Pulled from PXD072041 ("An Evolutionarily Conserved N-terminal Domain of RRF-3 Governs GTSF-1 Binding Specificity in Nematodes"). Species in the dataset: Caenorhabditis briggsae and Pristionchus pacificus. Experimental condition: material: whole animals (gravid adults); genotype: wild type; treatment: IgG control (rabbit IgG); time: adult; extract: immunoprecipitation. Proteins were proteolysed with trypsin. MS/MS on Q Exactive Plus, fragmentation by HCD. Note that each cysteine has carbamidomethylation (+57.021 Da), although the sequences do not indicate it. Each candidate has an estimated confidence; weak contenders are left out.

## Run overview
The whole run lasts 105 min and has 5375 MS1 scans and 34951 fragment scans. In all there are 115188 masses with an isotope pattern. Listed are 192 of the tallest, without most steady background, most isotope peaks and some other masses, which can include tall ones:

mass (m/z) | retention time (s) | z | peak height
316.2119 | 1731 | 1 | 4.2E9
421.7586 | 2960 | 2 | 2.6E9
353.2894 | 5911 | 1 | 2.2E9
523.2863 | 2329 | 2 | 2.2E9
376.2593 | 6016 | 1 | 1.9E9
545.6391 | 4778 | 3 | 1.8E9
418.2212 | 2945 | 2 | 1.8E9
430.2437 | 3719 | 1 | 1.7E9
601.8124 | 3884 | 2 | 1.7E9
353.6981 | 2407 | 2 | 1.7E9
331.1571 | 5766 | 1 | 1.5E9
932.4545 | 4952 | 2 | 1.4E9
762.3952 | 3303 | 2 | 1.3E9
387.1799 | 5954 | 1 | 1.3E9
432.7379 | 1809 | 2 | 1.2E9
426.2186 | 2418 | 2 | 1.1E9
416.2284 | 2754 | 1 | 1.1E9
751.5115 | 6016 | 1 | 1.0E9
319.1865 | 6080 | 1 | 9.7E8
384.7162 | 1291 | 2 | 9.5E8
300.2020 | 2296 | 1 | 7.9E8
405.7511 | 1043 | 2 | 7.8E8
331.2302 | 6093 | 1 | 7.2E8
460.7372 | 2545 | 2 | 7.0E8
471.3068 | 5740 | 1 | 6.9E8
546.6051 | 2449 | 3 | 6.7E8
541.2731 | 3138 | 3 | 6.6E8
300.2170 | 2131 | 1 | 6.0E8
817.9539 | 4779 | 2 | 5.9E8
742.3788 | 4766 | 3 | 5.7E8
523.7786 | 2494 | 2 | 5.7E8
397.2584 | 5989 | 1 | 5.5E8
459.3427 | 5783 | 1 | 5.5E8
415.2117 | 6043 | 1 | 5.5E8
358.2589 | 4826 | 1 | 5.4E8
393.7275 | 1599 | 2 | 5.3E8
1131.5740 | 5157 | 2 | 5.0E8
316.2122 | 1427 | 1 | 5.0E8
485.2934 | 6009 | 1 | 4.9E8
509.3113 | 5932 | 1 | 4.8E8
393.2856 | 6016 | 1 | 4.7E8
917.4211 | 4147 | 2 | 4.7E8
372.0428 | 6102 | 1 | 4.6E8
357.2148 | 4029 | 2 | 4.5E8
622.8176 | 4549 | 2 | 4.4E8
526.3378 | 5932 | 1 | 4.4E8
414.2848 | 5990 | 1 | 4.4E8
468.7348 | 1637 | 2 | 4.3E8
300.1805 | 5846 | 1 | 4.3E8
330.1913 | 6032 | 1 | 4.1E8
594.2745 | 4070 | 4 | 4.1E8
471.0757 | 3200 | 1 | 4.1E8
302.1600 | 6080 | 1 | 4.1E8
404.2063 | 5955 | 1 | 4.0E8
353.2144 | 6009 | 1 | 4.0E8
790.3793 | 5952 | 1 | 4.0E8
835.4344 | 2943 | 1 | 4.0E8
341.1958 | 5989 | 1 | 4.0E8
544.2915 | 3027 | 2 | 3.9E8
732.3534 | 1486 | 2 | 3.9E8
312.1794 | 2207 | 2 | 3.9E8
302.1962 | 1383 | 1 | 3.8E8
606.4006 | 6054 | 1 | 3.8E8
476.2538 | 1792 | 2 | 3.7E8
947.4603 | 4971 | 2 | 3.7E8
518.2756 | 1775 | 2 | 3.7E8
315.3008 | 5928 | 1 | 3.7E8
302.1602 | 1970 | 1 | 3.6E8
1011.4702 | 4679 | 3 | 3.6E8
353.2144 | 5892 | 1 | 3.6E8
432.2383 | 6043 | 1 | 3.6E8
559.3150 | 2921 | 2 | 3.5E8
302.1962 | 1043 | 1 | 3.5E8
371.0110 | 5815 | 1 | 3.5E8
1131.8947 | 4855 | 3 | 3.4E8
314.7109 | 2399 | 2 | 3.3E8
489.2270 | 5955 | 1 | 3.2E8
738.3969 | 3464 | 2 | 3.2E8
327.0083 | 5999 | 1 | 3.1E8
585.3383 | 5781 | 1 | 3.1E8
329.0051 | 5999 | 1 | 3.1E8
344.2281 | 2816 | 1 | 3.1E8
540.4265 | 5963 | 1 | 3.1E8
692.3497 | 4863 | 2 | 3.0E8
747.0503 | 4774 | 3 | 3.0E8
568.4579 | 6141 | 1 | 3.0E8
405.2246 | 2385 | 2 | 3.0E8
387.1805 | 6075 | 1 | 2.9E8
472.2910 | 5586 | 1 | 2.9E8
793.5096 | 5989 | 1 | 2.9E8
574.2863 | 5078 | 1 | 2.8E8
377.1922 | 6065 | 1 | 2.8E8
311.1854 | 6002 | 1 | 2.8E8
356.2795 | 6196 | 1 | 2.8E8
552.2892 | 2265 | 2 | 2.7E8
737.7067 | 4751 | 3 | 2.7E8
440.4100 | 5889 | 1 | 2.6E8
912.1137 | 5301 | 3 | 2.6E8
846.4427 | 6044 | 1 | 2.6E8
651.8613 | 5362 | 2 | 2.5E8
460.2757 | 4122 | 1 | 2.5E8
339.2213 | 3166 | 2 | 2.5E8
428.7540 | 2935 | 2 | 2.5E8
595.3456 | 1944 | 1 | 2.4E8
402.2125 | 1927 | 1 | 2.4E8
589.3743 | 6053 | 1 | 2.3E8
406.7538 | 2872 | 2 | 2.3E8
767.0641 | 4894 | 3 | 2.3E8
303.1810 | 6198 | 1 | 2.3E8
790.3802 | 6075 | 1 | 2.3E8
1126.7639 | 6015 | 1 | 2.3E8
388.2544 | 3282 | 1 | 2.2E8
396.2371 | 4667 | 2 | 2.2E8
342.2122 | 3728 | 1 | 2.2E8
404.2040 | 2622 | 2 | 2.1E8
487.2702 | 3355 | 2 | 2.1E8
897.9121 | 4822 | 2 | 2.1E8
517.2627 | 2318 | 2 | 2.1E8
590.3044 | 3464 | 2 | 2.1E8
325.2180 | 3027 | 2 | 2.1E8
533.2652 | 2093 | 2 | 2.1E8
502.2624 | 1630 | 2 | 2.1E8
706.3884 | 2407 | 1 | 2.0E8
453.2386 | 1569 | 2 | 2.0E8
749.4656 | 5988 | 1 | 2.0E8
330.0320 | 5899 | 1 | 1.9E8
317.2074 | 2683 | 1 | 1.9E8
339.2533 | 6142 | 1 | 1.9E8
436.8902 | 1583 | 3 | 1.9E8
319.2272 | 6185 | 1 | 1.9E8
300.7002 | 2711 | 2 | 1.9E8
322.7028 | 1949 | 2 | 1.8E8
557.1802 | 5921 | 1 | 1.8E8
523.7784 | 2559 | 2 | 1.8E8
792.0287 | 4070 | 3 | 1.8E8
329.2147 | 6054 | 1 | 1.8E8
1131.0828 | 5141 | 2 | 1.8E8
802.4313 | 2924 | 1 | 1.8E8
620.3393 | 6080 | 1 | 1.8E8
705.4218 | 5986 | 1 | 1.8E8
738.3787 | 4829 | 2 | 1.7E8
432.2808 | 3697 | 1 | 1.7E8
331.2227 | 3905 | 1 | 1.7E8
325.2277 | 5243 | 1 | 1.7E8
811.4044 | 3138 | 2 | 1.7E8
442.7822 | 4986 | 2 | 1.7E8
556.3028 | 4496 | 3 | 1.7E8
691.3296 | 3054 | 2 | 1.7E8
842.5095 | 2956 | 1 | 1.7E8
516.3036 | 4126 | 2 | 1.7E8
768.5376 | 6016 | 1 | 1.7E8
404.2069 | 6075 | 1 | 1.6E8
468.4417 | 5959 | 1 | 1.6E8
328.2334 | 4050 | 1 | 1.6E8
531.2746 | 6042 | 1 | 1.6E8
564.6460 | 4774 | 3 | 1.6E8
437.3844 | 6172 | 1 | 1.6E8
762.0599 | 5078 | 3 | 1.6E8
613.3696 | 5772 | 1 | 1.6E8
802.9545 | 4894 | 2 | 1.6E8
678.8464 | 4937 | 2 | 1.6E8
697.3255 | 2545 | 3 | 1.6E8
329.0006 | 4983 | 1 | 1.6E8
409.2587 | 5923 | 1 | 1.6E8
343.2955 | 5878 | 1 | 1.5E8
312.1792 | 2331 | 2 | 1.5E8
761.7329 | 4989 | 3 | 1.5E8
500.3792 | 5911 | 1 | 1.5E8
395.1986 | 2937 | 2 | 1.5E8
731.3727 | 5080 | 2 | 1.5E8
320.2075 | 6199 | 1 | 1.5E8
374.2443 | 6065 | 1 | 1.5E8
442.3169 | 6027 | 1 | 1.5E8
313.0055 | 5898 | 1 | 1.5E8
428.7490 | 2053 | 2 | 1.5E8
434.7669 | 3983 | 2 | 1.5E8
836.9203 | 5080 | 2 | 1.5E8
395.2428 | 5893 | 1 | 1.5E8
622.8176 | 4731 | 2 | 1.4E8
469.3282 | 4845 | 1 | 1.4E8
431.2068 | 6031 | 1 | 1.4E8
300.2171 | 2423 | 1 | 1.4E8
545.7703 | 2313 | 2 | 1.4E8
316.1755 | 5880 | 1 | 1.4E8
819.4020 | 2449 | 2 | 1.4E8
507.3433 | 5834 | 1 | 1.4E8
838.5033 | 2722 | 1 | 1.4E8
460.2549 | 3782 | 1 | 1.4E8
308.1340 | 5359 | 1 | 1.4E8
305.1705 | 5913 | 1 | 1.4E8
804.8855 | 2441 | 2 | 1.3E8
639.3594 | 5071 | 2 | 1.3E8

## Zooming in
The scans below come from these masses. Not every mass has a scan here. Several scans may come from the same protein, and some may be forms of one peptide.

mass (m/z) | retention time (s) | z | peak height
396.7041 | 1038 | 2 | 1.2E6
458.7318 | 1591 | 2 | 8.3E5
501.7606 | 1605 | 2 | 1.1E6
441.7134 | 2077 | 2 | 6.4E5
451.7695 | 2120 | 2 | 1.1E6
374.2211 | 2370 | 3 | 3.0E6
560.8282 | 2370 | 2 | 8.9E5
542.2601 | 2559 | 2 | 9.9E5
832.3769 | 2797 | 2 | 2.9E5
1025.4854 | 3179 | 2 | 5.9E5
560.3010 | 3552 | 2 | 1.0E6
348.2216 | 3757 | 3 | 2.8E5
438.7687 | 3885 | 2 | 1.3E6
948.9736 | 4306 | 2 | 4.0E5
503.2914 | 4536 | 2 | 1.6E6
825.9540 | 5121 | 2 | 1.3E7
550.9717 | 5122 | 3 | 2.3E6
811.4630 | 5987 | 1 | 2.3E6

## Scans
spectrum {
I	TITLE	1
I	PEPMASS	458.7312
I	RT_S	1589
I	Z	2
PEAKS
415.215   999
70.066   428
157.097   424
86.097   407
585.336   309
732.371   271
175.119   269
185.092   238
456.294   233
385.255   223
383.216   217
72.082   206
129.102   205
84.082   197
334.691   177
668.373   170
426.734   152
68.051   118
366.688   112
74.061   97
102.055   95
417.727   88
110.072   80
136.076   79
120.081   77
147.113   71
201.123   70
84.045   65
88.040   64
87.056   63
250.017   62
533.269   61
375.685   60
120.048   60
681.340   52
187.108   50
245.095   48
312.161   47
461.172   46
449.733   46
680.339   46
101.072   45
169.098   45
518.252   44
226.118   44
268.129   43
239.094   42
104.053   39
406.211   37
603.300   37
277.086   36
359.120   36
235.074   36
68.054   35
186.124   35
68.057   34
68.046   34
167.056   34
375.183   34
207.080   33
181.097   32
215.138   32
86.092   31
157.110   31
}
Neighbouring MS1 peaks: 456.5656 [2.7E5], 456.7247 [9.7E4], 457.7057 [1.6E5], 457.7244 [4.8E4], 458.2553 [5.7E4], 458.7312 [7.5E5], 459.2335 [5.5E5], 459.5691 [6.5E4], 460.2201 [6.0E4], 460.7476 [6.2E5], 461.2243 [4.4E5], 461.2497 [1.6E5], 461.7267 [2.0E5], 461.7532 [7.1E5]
Assignment: SPM[+15.9949]EAPIR - 99%
Source protein: Aha1_N domain-containing protein (WBGene00098998, A0A2A6BZG9, Pristionchus pacificus)
Peaks accounted for:
m/z 175.119: y1 +R
m/z 385.255: y3 +PI
m/z 456.294: y4 +A
m/z 585.336: y5 +E
m/z 732.371: y6 +M[+15.9949]
m/z 366.688: y6++
m/z 415.215: y7++ +P
m/z 185.092: b2 +SP
m/z 461.172: b4 +M[+15.9949]E
m/z 157.110: y1-H2O
m/z 668.373: y6-CH4SO
m/z 334.691: y6-CH4SO++
m/z 383.216: y7-CH4SO++
m/z 406.211: y7-H2O++
m/z 268.129: b3-CH4SO
m/z 157.097: a2
m/z 426.734: p-CH4SO++
m/z 169.098: internal-AP
m/z 245.095: internal-PM[+15.9949]
m/z 277.086: internal-M[+15.9949]E
m/z 70.066: imm P
m/z 84.045: imm E-H2O
m/z 86.097: imm L/I
m/z 102.055: imm E
m/z 104.053: imm M

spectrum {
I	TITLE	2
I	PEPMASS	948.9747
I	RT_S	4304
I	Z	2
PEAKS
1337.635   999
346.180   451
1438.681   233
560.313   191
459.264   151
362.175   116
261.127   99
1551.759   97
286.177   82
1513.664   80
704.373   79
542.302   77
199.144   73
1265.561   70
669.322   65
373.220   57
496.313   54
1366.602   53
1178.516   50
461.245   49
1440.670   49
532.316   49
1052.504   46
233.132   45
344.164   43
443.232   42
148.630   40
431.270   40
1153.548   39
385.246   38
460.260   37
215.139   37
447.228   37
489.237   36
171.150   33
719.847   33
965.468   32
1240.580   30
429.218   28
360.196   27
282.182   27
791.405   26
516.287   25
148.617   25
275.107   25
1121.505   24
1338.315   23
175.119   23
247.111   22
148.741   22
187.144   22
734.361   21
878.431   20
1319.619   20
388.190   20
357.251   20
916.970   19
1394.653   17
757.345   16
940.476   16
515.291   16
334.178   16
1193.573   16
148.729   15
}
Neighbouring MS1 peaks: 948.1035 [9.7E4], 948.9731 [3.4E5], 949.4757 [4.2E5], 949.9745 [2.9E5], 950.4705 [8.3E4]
Assignment: VVM[+15.9949]ITPSTSSSSPFSPTR - 99%
Source protein: Lgc-34 (WBGene00101436, A0A2A6BZC9, Pristionchus pacificus)
Peaks accounted for:
m/z 175.119: y1 +R
m/z 373.220: y3 +PT
m/z 704.373: y6 +PFS
m/z 791.405: y7 +S
m/z 878.431: y8 +S
m/z 965.468: y9 +S
m/z 1052.504: y10 +S
m/z 1153.548: y11 +T
m/z 1240.580: y12 +S
m/z 1337.635: y13 +P
m/z 669.322: y13++
m/z 1438.681: y14 +T
m/z 719.847: y14++
m/z 1551.759: y15 +I
m/z 199.144: b2 +VV
m/z 346.180: b3 +M[+15.9949]
m/z 459.264: b4 +I
m/z 560.313: b5 +T
m/z 1193.573: b12
m/z 1319.619: y13-H2O
m/z 282.182: b3-CH4SO
m/z 496.313: b5-CH4SO
m/z 542.302: b5-H2O
m/z 171.150: a2
m/z 431.270: a4
m/z 532.316: a5
m/z 916.970: p-CH4SO++
m/z 187.144: internal-IT-CO
m/z 215.139: internal-IT
m/z 233.132: internal-M[+15.9949]I-CO
m/z 247.111: internal-VM[+15.9949]
m/z 261.127: internal-M[+15.9949]I
m/z 344.164: internal-M[+15.9949]IT-H2O
m/z 360.196: internal-VM[+15.9949]I
m/z 362.175: internal-M[+15.9949]IT
m/z 461.245: internal-VM[+15.9949]IT

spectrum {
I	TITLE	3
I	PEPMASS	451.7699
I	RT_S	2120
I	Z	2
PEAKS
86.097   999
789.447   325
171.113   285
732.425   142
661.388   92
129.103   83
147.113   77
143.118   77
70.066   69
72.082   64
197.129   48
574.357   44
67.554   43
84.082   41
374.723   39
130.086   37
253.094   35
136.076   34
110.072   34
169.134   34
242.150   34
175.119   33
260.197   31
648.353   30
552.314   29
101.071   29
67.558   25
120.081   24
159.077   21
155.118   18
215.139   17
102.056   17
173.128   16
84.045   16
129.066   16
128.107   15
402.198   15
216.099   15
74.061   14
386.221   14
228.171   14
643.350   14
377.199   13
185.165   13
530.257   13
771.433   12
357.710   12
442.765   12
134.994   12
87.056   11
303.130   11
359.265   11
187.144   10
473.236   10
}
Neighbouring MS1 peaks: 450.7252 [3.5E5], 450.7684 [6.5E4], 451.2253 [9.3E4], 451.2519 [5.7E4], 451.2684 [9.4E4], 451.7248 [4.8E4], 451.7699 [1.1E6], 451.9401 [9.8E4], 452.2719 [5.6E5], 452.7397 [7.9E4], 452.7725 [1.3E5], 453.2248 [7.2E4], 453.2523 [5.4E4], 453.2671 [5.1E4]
Assignment: LGASSQVIK - 99%
Source protein: Lgc-34 (WBGene00101436, A0A2A6BZC9, Pristionchus pacificus)
Peaks accounted for:
m/z 147.113: y1 +K
m/z 260.197: y2 +I
m/z 359.265: y3 +V
m/z 574.357: y5 +SQ
m/z 661.388: y6 +S
m/z 732.425: y7 +A
m/z 789.447: y8 +G
m/z 171.113: b2 +LG
m/z 242.150: b3 +A
m/z 129.103: y1-H2O
m/z 130.086: y1-NH3
m/z 357.710: y7-H2O++
m/z 771.433: y8-H2O
m/z 386.221: y8-H2O++
m/z 143.118: a2
m/z 442.765: p-H2O++
m/z 129.066: internal-GA
m/z 159.077: internal-AS
m/z 216.099: internal-SQ
m/z 303.130: internal-SSQ
m/z 402.198: internal-SSQV
m/z 72.082: imm V
m/z 84.045: imm Q-NH3
m/z 84.082: imm K-NH3
m/z 86.097: imm L/I
m/z 101.071: imm Q

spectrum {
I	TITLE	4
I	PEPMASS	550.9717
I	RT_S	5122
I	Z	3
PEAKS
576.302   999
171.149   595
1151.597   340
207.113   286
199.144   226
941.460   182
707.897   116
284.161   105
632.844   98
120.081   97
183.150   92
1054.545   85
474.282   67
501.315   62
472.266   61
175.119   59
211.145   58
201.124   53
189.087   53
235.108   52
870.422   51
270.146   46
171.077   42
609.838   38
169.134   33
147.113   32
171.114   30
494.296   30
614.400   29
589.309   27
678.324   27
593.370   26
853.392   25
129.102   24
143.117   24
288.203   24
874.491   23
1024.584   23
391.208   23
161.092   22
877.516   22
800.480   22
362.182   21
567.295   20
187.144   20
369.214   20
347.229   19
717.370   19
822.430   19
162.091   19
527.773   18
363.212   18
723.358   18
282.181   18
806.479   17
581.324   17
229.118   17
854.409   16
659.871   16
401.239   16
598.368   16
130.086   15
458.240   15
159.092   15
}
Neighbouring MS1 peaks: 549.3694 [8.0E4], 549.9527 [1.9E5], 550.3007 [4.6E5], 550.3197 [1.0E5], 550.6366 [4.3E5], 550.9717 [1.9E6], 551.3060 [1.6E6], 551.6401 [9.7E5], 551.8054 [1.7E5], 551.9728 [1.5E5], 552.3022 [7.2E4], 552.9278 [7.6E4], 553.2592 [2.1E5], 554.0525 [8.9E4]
Assignment: SFPVGHFANVVFSIK picked at isotope +2 - 99%
Source protein: Aha1_N domain-containing protein (WBGene00098998, A0A2A6BZG9, Pristionchus pacificus)
Peaks accounted for:
m/z 147.113: y1 +K
m/z 347.229: y3 +SI
m/z 494.296: y4 +F
m/z 593.370: y5 +V
m/z 806.479: y7 +NV
m/z 877.516: y8 +A
m/z 1024.584: y9 +F
m/z 581.324: y10++ +H
m/z 609.838: y11++ +G
m/z 707.897: y13++ +PV
m/z 472.266: y13+++
m/z 235.108: b2 +SF
m/z 129.102: y1-H2O
m/z 130.086: y1-NH3
m/z 207.113: a2
m/z 120.081: imm F

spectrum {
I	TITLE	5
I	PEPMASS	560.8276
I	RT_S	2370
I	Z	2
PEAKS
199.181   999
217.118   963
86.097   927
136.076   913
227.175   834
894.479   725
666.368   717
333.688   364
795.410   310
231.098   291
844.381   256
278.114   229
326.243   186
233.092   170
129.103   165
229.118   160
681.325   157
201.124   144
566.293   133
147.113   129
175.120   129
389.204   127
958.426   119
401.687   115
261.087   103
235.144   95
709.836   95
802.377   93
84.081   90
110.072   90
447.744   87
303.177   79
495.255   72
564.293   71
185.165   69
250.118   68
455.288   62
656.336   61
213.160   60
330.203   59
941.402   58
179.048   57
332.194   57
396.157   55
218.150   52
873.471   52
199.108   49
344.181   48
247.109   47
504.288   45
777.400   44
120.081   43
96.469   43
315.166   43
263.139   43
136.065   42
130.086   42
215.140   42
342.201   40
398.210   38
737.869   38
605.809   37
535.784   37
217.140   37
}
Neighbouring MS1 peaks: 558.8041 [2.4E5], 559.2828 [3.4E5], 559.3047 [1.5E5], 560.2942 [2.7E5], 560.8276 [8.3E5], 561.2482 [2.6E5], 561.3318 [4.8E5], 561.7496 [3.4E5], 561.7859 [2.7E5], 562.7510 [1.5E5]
Assignment: IIVEPTGHVR - 98%
Source protein: Lgc-34 (WBGene00101436, A0A2A6BZC9, Pristionchus pacificus)
Peaks accounted for:
m/z 175.120: y1 +R
m/z 666.368: y6
m/z 333.688: y6++
m/z 795.410: y7 +E
m/z 398.210: y7++
m/z 894.479: y8 +V
m/z 447.744: y8++
m/z 504.288: y9++ +I
m/z 227.175: b2 +II
m/z 326.243: b3 +V
m/z 455.288: b4 +E
m/z 777.400: y7-H2O
m/z 389.204: y7-H2O++
m/z 199.181: a2
m/z 185.165: internal-IV-CO
m/z 199.108: internal-PT
m/z 201.124: internal-VE-CO
m/z 213.160: internal-IV
m/z 229.118: internal-VE
m/z 342.201: internal-IVE
m/z 86.097: imm L/I
m/z 110.072: imm H

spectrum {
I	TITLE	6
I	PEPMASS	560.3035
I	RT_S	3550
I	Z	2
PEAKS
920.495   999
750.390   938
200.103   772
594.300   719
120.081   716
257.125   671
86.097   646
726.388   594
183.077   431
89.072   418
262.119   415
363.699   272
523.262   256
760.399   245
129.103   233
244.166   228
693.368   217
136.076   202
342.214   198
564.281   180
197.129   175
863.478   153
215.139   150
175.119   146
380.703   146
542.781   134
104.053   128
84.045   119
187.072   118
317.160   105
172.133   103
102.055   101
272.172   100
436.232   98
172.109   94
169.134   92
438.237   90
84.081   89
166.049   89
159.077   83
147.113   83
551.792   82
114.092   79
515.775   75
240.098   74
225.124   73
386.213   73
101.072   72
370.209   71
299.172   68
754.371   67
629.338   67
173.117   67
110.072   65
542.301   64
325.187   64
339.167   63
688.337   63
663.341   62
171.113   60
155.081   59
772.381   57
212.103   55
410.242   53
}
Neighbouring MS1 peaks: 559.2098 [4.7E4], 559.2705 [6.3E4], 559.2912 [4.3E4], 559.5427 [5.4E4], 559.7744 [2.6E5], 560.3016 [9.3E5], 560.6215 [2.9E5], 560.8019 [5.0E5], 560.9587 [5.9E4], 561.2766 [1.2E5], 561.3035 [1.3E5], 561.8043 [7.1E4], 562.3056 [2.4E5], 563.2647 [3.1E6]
Assignment: AQGLGVASGFGR - 90%
Source protein: Membrane transporter (WBGene00279534, A0A2A6CLA5, Pristionchus pacificus)
Peaks accounted for:
m/z 175.119: y1 +R
m/z 436.232: y4 +GFG
m/z 523.262: y5 +S
m/z 594.300: y6 +A
m/z 693.368: y7 +V
m/z 750.390: y8 +G
m/z 863.478: y9 +L
m/z 920.495: y10 +G
m/z 200.103: b2 +AQ
m/z 257.125: b3 +G
m/z 370.209: b4 +L
m/z 515.775: y11-H2O++
m/z 183.077: b2-NH3
m/z 240.098: b3-NH3
m/z 172.109: a2
m/z 342.214: a4
m/z 551.792: p-NH3++
m/z 159.077: internal-AS
m/z 171.113: internal-GL
m/z 262.119: internal-GFG
m/z 299.172: internal-QGL
m/z 84.045: imm Q-NH3
m/z 86.097: imm L/I
m/z 101.072: imm Q
m/z 120.081: imm F

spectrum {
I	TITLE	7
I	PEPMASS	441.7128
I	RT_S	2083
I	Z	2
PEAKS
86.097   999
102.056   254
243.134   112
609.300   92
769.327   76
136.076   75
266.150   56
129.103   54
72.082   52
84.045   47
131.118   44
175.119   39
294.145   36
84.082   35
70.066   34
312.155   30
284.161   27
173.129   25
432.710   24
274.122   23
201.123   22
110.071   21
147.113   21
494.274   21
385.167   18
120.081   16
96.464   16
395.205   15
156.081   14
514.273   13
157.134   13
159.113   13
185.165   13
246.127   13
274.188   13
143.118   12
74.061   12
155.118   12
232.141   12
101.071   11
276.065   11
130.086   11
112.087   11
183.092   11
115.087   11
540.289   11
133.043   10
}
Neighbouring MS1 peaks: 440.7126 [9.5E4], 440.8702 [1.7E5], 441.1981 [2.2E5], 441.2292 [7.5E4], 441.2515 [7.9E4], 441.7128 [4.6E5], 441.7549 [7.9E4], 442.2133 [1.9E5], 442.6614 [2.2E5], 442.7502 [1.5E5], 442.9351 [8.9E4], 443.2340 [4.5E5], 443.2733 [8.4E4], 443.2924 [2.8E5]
Assignment: ICDVYGR - 99%
Source protein: Membrane transporter (WBGene00279534, A0A2A6CLA5, Pristionchus pacificus)
Peaks accounted for:
m/z 175.119: y1 +R
m/z 232.141: y2 +G
m/z 395.205: y3 +Y
m/z 494.274: y4 +V
m/z 609.300: y5 +D
m/z 769.327: y6 +C
m/z 385.167: y6++
m/z 274.122: b2 +IC
m/z 246.127: a2
m/z 432.710: p-H2O++
m/z 276.065: internal-CD
m/z 72.082: imm V
m/z 86.097: imm L/I
m/z 112.087: imm R-NH3
m/z 133.043: imm C(cam)
m/z 136.076: imm Y

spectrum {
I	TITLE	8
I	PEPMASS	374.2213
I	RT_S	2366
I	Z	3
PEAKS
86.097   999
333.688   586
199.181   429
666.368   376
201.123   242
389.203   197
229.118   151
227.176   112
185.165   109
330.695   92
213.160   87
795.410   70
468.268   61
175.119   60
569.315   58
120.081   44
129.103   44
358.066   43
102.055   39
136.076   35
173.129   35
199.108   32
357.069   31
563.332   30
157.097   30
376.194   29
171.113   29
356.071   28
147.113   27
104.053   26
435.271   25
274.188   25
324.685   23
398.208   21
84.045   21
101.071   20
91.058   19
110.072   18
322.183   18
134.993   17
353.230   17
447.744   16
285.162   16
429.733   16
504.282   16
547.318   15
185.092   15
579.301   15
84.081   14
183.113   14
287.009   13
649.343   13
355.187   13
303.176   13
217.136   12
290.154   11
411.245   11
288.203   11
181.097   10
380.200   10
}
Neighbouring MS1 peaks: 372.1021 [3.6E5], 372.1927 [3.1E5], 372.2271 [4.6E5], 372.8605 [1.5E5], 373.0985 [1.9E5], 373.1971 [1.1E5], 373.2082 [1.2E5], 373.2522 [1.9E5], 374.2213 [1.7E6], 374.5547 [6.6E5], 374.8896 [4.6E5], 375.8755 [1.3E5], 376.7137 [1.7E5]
Same neutral mass as scan 5, at another charge and at about the same time. Recurring here: scan 5's b2, y1, y6, y6++, y7, y7++, y8++ and y9++.
Assignment: IIVEPTGHVR - 99%
Source protein: Lgc-34 (WBGene00101436, A0A2A6BZC9, Pristionchus pacificus)
Peaks accounted for:
m/z 175.119: y1 +R
m/z 274.188: y2 +V
m/z 411.245: y3 +H
m/z 468.268: y4 +G
m/z 569.315: y5 +T
m/z 285.162: y5++
m/z 666.368: y6 +P
m/z 333.688: y6++
m/z 795.410: y7 +E
m/z 398.208: y7++
m/z 447.744: y8++ +V
m/z 504.282: y9++ +I
m/z 227.176: b2 +II
m/z 649.343: y6-NH3
m/z 324.685: y6-H2O++
m/z 389.203: y7-H2O++
m/z 199.181: a2
m/z 171.113: internal-PT-CO
m/z 181.097: internal-PT-H2O
m/z 185.165: internal-IV-CO
m/z 199.108: internal-PT
m/z 201.123: internal-VE-CO
m/z 213.160: internal-IV
m/z 229.118: internal-VE
m/z 84.045: imm E-H2O
m/z 86.097: imm L/I
m/z 102.055: imm E
m/z 110.072: imm H

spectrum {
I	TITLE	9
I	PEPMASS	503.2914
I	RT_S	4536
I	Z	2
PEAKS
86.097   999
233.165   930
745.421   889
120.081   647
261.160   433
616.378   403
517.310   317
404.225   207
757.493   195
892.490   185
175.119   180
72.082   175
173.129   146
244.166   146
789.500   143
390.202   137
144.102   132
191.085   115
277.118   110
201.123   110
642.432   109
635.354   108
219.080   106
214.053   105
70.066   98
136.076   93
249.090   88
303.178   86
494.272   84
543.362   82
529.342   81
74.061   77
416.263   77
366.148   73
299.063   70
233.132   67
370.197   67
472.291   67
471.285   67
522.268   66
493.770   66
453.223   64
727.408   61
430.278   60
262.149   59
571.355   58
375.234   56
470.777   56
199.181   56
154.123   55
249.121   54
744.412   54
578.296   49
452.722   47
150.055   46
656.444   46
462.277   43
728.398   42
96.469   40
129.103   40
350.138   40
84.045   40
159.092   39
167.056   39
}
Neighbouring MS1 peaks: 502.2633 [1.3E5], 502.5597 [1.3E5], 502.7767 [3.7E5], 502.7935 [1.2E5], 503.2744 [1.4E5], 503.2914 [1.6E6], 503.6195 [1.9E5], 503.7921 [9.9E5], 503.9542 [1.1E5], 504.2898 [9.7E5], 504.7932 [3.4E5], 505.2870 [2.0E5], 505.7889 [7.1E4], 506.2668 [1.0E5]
Assignment: LFEVLTQR - 99%
Source protein: Aha1_N domain-containing protein (WBGene00098998, A0A2A6BZG9, Pristionchus pacificus)
Peaks accounted for:
m/z 175.119: y1 +R
m/z 303.178: y2 +Q
m/z 404.225: y3 +T
m/z 517.310: y4 +L
m/z 616.378: y5 +V
m/z 745.421: y6 +E
m/z 892.490: y7 +F
m/z 261.160: b2 +LF
m/z 390.202: b3 +E
m/z 727.408: y6-H2O
m/z 728.398: y6-NH3
m/z 233.165: a2
m/z 277.118: internal-FE
m/z 72.082: imm V
m/z 74.061: imm T
m/z 84.045: imm E-H2O
m/z 86.097: imm L/I
m/z 120.081: imm F

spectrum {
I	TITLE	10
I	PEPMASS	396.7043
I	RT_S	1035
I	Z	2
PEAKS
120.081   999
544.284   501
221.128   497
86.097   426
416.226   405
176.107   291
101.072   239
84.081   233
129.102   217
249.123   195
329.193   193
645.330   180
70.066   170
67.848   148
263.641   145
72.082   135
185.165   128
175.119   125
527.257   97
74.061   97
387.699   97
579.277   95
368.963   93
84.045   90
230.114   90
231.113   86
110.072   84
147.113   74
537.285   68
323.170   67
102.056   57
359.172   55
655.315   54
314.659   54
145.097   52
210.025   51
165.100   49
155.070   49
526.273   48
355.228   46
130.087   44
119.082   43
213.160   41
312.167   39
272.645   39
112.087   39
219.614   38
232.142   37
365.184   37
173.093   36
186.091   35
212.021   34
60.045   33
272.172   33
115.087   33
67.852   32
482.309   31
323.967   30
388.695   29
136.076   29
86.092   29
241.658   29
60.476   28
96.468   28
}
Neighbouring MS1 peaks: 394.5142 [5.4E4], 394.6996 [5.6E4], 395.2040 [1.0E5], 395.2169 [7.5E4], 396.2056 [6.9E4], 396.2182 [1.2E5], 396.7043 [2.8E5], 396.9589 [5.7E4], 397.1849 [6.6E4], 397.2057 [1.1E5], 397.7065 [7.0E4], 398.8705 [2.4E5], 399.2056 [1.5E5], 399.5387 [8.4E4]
Assignment: FTQSPGR - 99%
Source protein: Pas-4 (WBGene00096042, A0A2A6BW87, Pristionchus pacificus)
Peaks accounted for:
m/z 175.119: y1 +R
m/z 232.142: y2 +G
m/z 329.193: y3 +P
m/z 416.226: y4 +S
m/z 544.284: y5 +Q
m/z 272.645: y5++
m/z 645.330: y6 +T
m/z 323.170: y6++
m/z 249.123: b2 +FT
m/z 312.167: y3-NH3
m/z 526.273: y5-H2O
m/z 527.257: y5-NH3
m/z 263.641: y5-H2O++
m/z 314.659: y6-NH3++
m/z 231.113: b2-H2O
m/z 359.172: b3-H2O
m/z 221.128: a2
m/z 387.699: p-H2O++
m/z 230.114: internal-TQ
m/z 60.045: imm S
m/z 70.066: imm P
m/z 74.061: imm T
m/z 84.045: imm Q-NH3
m/z 101.072: imm Q
m/z 112.087: imm R-NH3
m/z 120.081: imm F

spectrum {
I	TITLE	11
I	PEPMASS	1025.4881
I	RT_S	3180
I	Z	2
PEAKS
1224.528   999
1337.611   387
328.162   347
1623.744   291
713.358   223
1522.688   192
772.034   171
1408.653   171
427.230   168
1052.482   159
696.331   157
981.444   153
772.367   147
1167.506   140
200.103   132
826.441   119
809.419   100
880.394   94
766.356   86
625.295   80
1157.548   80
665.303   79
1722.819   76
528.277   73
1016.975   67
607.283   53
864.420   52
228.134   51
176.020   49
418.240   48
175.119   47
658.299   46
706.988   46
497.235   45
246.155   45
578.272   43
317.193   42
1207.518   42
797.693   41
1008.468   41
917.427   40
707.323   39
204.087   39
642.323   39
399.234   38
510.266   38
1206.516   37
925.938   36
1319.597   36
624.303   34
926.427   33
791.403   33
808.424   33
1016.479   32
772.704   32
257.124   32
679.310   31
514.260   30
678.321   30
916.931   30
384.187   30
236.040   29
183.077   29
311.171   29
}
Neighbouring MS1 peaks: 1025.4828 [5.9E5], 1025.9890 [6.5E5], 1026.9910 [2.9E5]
Assignment: AQQVTNAIGDATNTSCTAAR - 99%
Source protein: Lgc-34 (WBGene00101436, A0A2A6BZC9, Pristionchus pacificus)
Peaks accounted for:
m/z 175.119: y1 +R
m/z 246.155: y2 +A
m/z 317.193: y3 +A
m/z 418.240: y4 +T
m/z 578.272: y5 +C
m/z 665.303: y6 +S
m/z 766.356: y7 +T
m/z 880.394: y8 +N
m/z 981.444: y9 +T
m/z 1052.482: y10 +A
m/z 1167.506: y11 +D
m/z 1224.528: y12 +G
m/z 1337.611: y13 +I
m/z 1408.653: y14 +A
m/z 1522.688: y15 +N
m/z 1623.744: y16 +T
m/z 1722.819: y17 +V
m/z 925.938: y18++ +Q
m/z 200.103: b2 +AQ
m/z 328.162: b3 +Q
m/z 427.230: b4 +V
m/z 528.277: b5 +T
m/z 642.323: b6 +N
m/z 713.358: b7 +A
m/z 826.441: b8 +I
m/z 1206.516: y12-H2O
m/z 1319.597: y13-H2O
m/z 916.931: y18-H2O++
m/z 917.427: y18-NH3++
m/z 183.077: b2-NH3
m/z 510.266: b5-H2O
m/z 625.295: b6-NH3
m/z 696.331: b7-NH3
m/z 808.424: b8-H2O
m/z 809.419: b8-NH3
m/z 399.234: a4
m/z 1016.479: p-H2O++
m/z 1016.975: p-NH3++
m/z 228.134: internal-QV
m/z 257.124: internal-QQ
m/z 1207.518: y12-H2O 13C

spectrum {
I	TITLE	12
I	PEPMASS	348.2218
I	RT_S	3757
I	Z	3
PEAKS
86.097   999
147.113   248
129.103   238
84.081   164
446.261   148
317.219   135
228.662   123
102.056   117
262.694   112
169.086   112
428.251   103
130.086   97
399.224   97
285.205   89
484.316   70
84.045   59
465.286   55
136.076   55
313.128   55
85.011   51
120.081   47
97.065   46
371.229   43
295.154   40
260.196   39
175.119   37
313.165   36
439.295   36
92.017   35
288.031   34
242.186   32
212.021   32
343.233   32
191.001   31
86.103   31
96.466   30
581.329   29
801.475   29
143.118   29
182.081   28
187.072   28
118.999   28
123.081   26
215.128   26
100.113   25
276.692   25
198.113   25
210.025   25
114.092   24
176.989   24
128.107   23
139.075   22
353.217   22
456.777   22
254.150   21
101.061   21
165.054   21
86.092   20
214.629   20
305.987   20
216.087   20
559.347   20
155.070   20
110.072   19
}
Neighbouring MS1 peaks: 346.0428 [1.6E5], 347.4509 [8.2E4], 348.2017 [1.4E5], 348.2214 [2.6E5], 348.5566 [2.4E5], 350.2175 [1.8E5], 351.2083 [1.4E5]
Assignment: LKELLEGLK - 99%
Source protein: Aha1_N domain-containing protein (WBGene00098998, A0A2A6BZG9, Pristionchus pacificus)
Peaks accounted for:
m/z 147.113: y1 +K
m/z 260.196: y2 +L
m/z 317.219: y3 +G
m/z 446.261: y4 +E
m/z 559.347: y5 +L
m/z 801.475: y7 +EL
m/z 465.286: y8++ +K
m/z 242.186: b2 +LK
m/z 371.229: b3 +E
m/z 484.316: b4 +L
m/z 129.103: y1-H2O
m/z 130.086: y1-NH3
m/z 428.251: y4-H2O
m/z 214.629: y4-H2O++
m/z 456.777: y8-NH3++
m/z 353.217: b3-H2O
m/z 343.233: a3
m/z 187.072: internal-EG
m/z 84.045: imm E-H2O
m/z 84.081: imm K-NH3
m/z 86.097: imm L/I
m/z 102.056: imm E

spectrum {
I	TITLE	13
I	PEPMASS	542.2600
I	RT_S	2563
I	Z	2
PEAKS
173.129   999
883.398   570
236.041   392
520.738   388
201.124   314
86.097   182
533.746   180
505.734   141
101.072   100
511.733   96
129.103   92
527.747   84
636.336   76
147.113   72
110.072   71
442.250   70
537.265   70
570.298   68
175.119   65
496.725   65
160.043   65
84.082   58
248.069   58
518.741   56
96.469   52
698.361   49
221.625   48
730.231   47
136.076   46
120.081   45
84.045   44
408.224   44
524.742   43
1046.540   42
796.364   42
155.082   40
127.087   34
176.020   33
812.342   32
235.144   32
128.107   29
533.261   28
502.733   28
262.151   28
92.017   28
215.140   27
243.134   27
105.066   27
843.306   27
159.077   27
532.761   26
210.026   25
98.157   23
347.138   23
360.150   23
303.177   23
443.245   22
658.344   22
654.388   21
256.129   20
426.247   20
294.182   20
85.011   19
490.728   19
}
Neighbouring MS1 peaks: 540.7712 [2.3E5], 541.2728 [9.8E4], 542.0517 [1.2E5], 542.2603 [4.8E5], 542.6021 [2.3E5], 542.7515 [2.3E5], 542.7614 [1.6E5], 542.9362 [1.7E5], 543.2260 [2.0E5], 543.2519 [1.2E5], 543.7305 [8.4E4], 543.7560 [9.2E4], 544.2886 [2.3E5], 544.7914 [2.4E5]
Assignment: TVSCVENFK - 99%
Source protein: Aha1_N domain-containing protein (WBGene00098998, A0A2A6BZG9, Pristionchus pacificus)
Peaks accounted for:
m/z 147.113: y1 +K
m/z 294.182: y2 +F
m/z 408.224: y3 +N
m/z 537.265: y4 +E
m/z 636.336: y5 +V
m/z 796.364: y6 +C
m/z 883.398: y7 +S
m/z 201.124: b2 +TV
m/z 129.103: y1-H2O
m/z 173.129: a2
m/z 533.261: p-H2O++
m/z 533.746: p-NH3++
m/z 248.069: internal-SC
m/z 347.138: internal-VSC
m/z 84.045: imm E-H2O
m/z 84.082: imm K-NH3
m/z 120.081: imm F

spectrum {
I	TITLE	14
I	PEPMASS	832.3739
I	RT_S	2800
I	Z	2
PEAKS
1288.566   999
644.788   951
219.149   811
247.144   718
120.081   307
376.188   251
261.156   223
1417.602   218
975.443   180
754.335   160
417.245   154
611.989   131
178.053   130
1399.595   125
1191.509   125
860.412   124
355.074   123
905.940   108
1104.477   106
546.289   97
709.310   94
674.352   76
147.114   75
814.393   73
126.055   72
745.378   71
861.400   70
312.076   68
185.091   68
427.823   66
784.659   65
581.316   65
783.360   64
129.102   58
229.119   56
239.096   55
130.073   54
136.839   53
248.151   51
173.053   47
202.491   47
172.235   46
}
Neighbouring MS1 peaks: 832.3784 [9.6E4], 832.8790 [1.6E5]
Assignment: FVEPSEDDAQEGVNK - 99%
Source protein: Tryptophan 2,3-dioxygenase (WBGene00104034, A0A2A6CI11, Pristionchus pacificus)
Peaks accounted for:
m/z 147.114: y1 +K
m/z 261.156: y2 +N
m/z 417.245: y4 +GV
m/z 546.289: y5 +E
m/z 674.352: y6 +Q
m/z 745.378: y7 +A
m/z 860.412: y8 +D
m/z 975.443: y9 +D
m/z 1104.477: y10 +E
m/z 1191.509: y11 +S
m/z 1288.566: y12 +P
m/z 644.788: y12++
m/z 1417.602: y13 +E
m/z 709.310: y13++
m/z 247.144: b2 +FV
m/z 376.188: b3 +E
m/z 129.102: y1-H2O
m/z 1399.595: y13-H2O
m/z 219.149: a2
m/z 185.091: internal-PS
m/z 229.119: internal-VE
m/z 120.081: imm F

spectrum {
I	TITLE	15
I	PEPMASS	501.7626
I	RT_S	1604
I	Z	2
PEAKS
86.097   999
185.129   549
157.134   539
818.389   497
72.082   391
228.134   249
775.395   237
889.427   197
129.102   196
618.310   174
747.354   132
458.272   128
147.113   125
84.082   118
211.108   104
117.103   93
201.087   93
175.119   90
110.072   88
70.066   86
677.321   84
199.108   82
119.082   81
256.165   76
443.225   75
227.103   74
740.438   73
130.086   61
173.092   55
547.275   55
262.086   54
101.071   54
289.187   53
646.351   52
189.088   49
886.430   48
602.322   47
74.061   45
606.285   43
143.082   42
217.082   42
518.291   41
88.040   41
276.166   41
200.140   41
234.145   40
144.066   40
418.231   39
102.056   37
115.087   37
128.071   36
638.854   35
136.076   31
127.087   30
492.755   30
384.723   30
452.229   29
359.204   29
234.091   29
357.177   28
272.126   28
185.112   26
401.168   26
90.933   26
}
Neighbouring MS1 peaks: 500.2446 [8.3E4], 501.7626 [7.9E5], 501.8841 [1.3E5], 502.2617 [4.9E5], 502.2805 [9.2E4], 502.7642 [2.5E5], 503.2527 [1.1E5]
Assignment: LAAEAEEAAK - 90%
Source protein: Pas-4 (WBGene00096042, A0A2A6BW87, Pristionchus pacificus)
Peaks accounted for:
m/z 147.113: y1 +K
m/z 289.187: y3 +AA
m/z 418.231: y4 +E
m/z 547.275: y5 +E
m/z 618.310: y6 +A
m/z 747.354: y7 +E
m/z 818.389: y8 +A
m/z 889.427: y9 +A
m/z 185.129: b2 +LA
m/z 256.165: b3 +A
m/z 129.102: y1-H2O
m/z 130.086: y1-NH3
m/z 200.140: y2-H2O
m/z 157.134: a2
m/z 492.755: p-H2O++
m/z 115.087: internal-AA-CO
m/z 143.082: internal-AA
m/z 173.092: internal-AE-CO
m/z 201.087: internal-AE
m/z 272.126: internal-AAE
m/z 401.168: internal-AEAE
m/z 84.082: imm K-NH3
m/z 86.097: imm L/I
m/z 102.056: imm E

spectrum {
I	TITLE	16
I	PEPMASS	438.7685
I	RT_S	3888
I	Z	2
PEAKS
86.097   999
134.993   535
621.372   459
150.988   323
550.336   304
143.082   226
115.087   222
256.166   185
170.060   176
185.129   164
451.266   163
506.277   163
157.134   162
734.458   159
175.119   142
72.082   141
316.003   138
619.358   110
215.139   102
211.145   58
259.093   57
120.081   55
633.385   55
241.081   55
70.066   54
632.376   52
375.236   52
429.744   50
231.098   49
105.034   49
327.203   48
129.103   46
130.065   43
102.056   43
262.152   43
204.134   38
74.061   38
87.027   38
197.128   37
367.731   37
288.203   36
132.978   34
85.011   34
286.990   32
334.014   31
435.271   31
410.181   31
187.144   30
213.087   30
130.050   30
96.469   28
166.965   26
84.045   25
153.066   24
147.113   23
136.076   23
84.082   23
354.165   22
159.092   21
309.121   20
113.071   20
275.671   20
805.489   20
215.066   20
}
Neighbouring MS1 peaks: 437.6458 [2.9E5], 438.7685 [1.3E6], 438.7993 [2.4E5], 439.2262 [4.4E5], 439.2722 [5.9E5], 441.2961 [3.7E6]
Assignment: AALAVYIR - 99%
Source protein: Aha1_N domain-containing protein (WBGene00098998, A0A2A6BZG9, Pristionchus pacificus)
Peaks accounted for:
m/z 175.119: y1 +R
m/z 288.203: y2 +I
m/z 451.266: y3 +Y
m/z 550.336: y4 +V
m/z 275.671: y4++
m/z 621.372: y5 +A
m/z 734.458: y6 +L
m/z 367.731: y6++
m/z 805.489: y7 +A
m/z 143.082: b2 +AA
m/z 256.166: b3 +L
m/z 327.203: b4 +A
m/z 115.087: a2
m/z 157.134: internal-AL-CO
m/z 185.129: internal-AL
m/z 72.082: imm V
m/z 86.097: imm L/I
m/z 136.076: imm Y

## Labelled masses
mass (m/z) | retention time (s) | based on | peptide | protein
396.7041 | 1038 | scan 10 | FTQSPGR | Pas-4 (A0A2A6BW87)
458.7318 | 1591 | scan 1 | SPM[+15.9949]EAPIR | Aha1_N domain-containing protein (A0A2A6BZG9)
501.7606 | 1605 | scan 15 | LAAEAEEAAK | Pas-4 (A0A2A6BW87)
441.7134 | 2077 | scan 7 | ICDVYGR | Membrane transporter (A0A2A6CLA5)
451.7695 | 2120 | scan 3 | LGASSQVIK | Lgc-34 (A0A2A6BZC9)
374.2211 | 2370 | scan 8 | IIVEPTGHVR | Lgc-34 (A0A2A6BZC9)
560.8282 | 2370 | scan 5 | IIVEPTGHVR | Lgc-34 (A0A2A6BZC9)
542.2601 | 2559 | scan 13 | TVSCVENFK | Aha1_N domain-containing protein (A0A2A6BZG9)
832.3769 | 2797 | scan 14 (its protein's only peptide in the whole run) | FVEPSEDDAQEGVNK | Tryptophan 2,3-dioxygenase (A0A2A6CI11) (rests on one peptide)
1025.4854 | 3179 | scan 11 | AQQVTNAIGDATNTSCTAAR | Lgc-34 (A0A2A6BZC9)
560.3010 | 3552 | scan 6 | AQGLGVASGFGR | Membrane transporter (A0A2A6CLA5)
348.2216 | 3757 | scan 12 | LKELLEGLK | Aha1_N domain-containing protein (A0A2A6BZG9)
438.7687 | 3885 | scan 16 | AALAVYIR | Aha1_N domain-containing protein (A0A2A6BZG9)
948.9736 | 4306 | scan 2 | VVM[+15.9949]ITPSTSSSSPFSPTR | Lgc-34 (A0A2A6BZC9)
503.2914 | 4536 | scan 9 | LFEVLTQR | Aha1_N domain-containing protein (A0A2A6BZG9)
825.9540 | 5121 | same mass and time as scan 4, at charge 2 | SFPVGHFANVVFSIK picked at isotope +2 | Aha1_N domain-containing protein (A0A2A6BZG9)
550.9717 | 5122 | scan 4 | SFPVGHFANVVFSIK picked at isotope +2 | Aha1_N domain-containing protein (A0A2A6BZG9)
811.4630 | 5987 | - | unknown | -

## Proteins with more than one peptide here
- Scans 1, 4, 9, 12, 13 and 16: 6 peptides of Aha1_N domain-containing protein (WBGene00098998, A0A2A6BZG9, Pristionchus pacificus). These scans cover residues 40-48, 128-135, 148-155, 219-227, 233-240 and 290-304 of its 350 residues.
- Scans 2, 3, 5, 8 and 11: 4 peptides of Lgc-34 (WBGene00101436, A0A2A6BZC9, Pristionchus pacificus). These scans cover residues 26-34, 147-156, 162-179 and 351-370 of its 396 residues.
- Scans 6 and 7: 2 peptides of Membrane transporter (WBGene00279534, A0A2A6CLA5, Pristionchus pacificus). These scans cover residues 125-131 and 497-508 of its 566 residues.
- Scans 10 and 15: 2 peptides of Pas-4 (WBGene00096042, A0A2A6BW87, Pristionchus pacificus). These scans cover residues 119-125 and 243-252 of its 608 residues.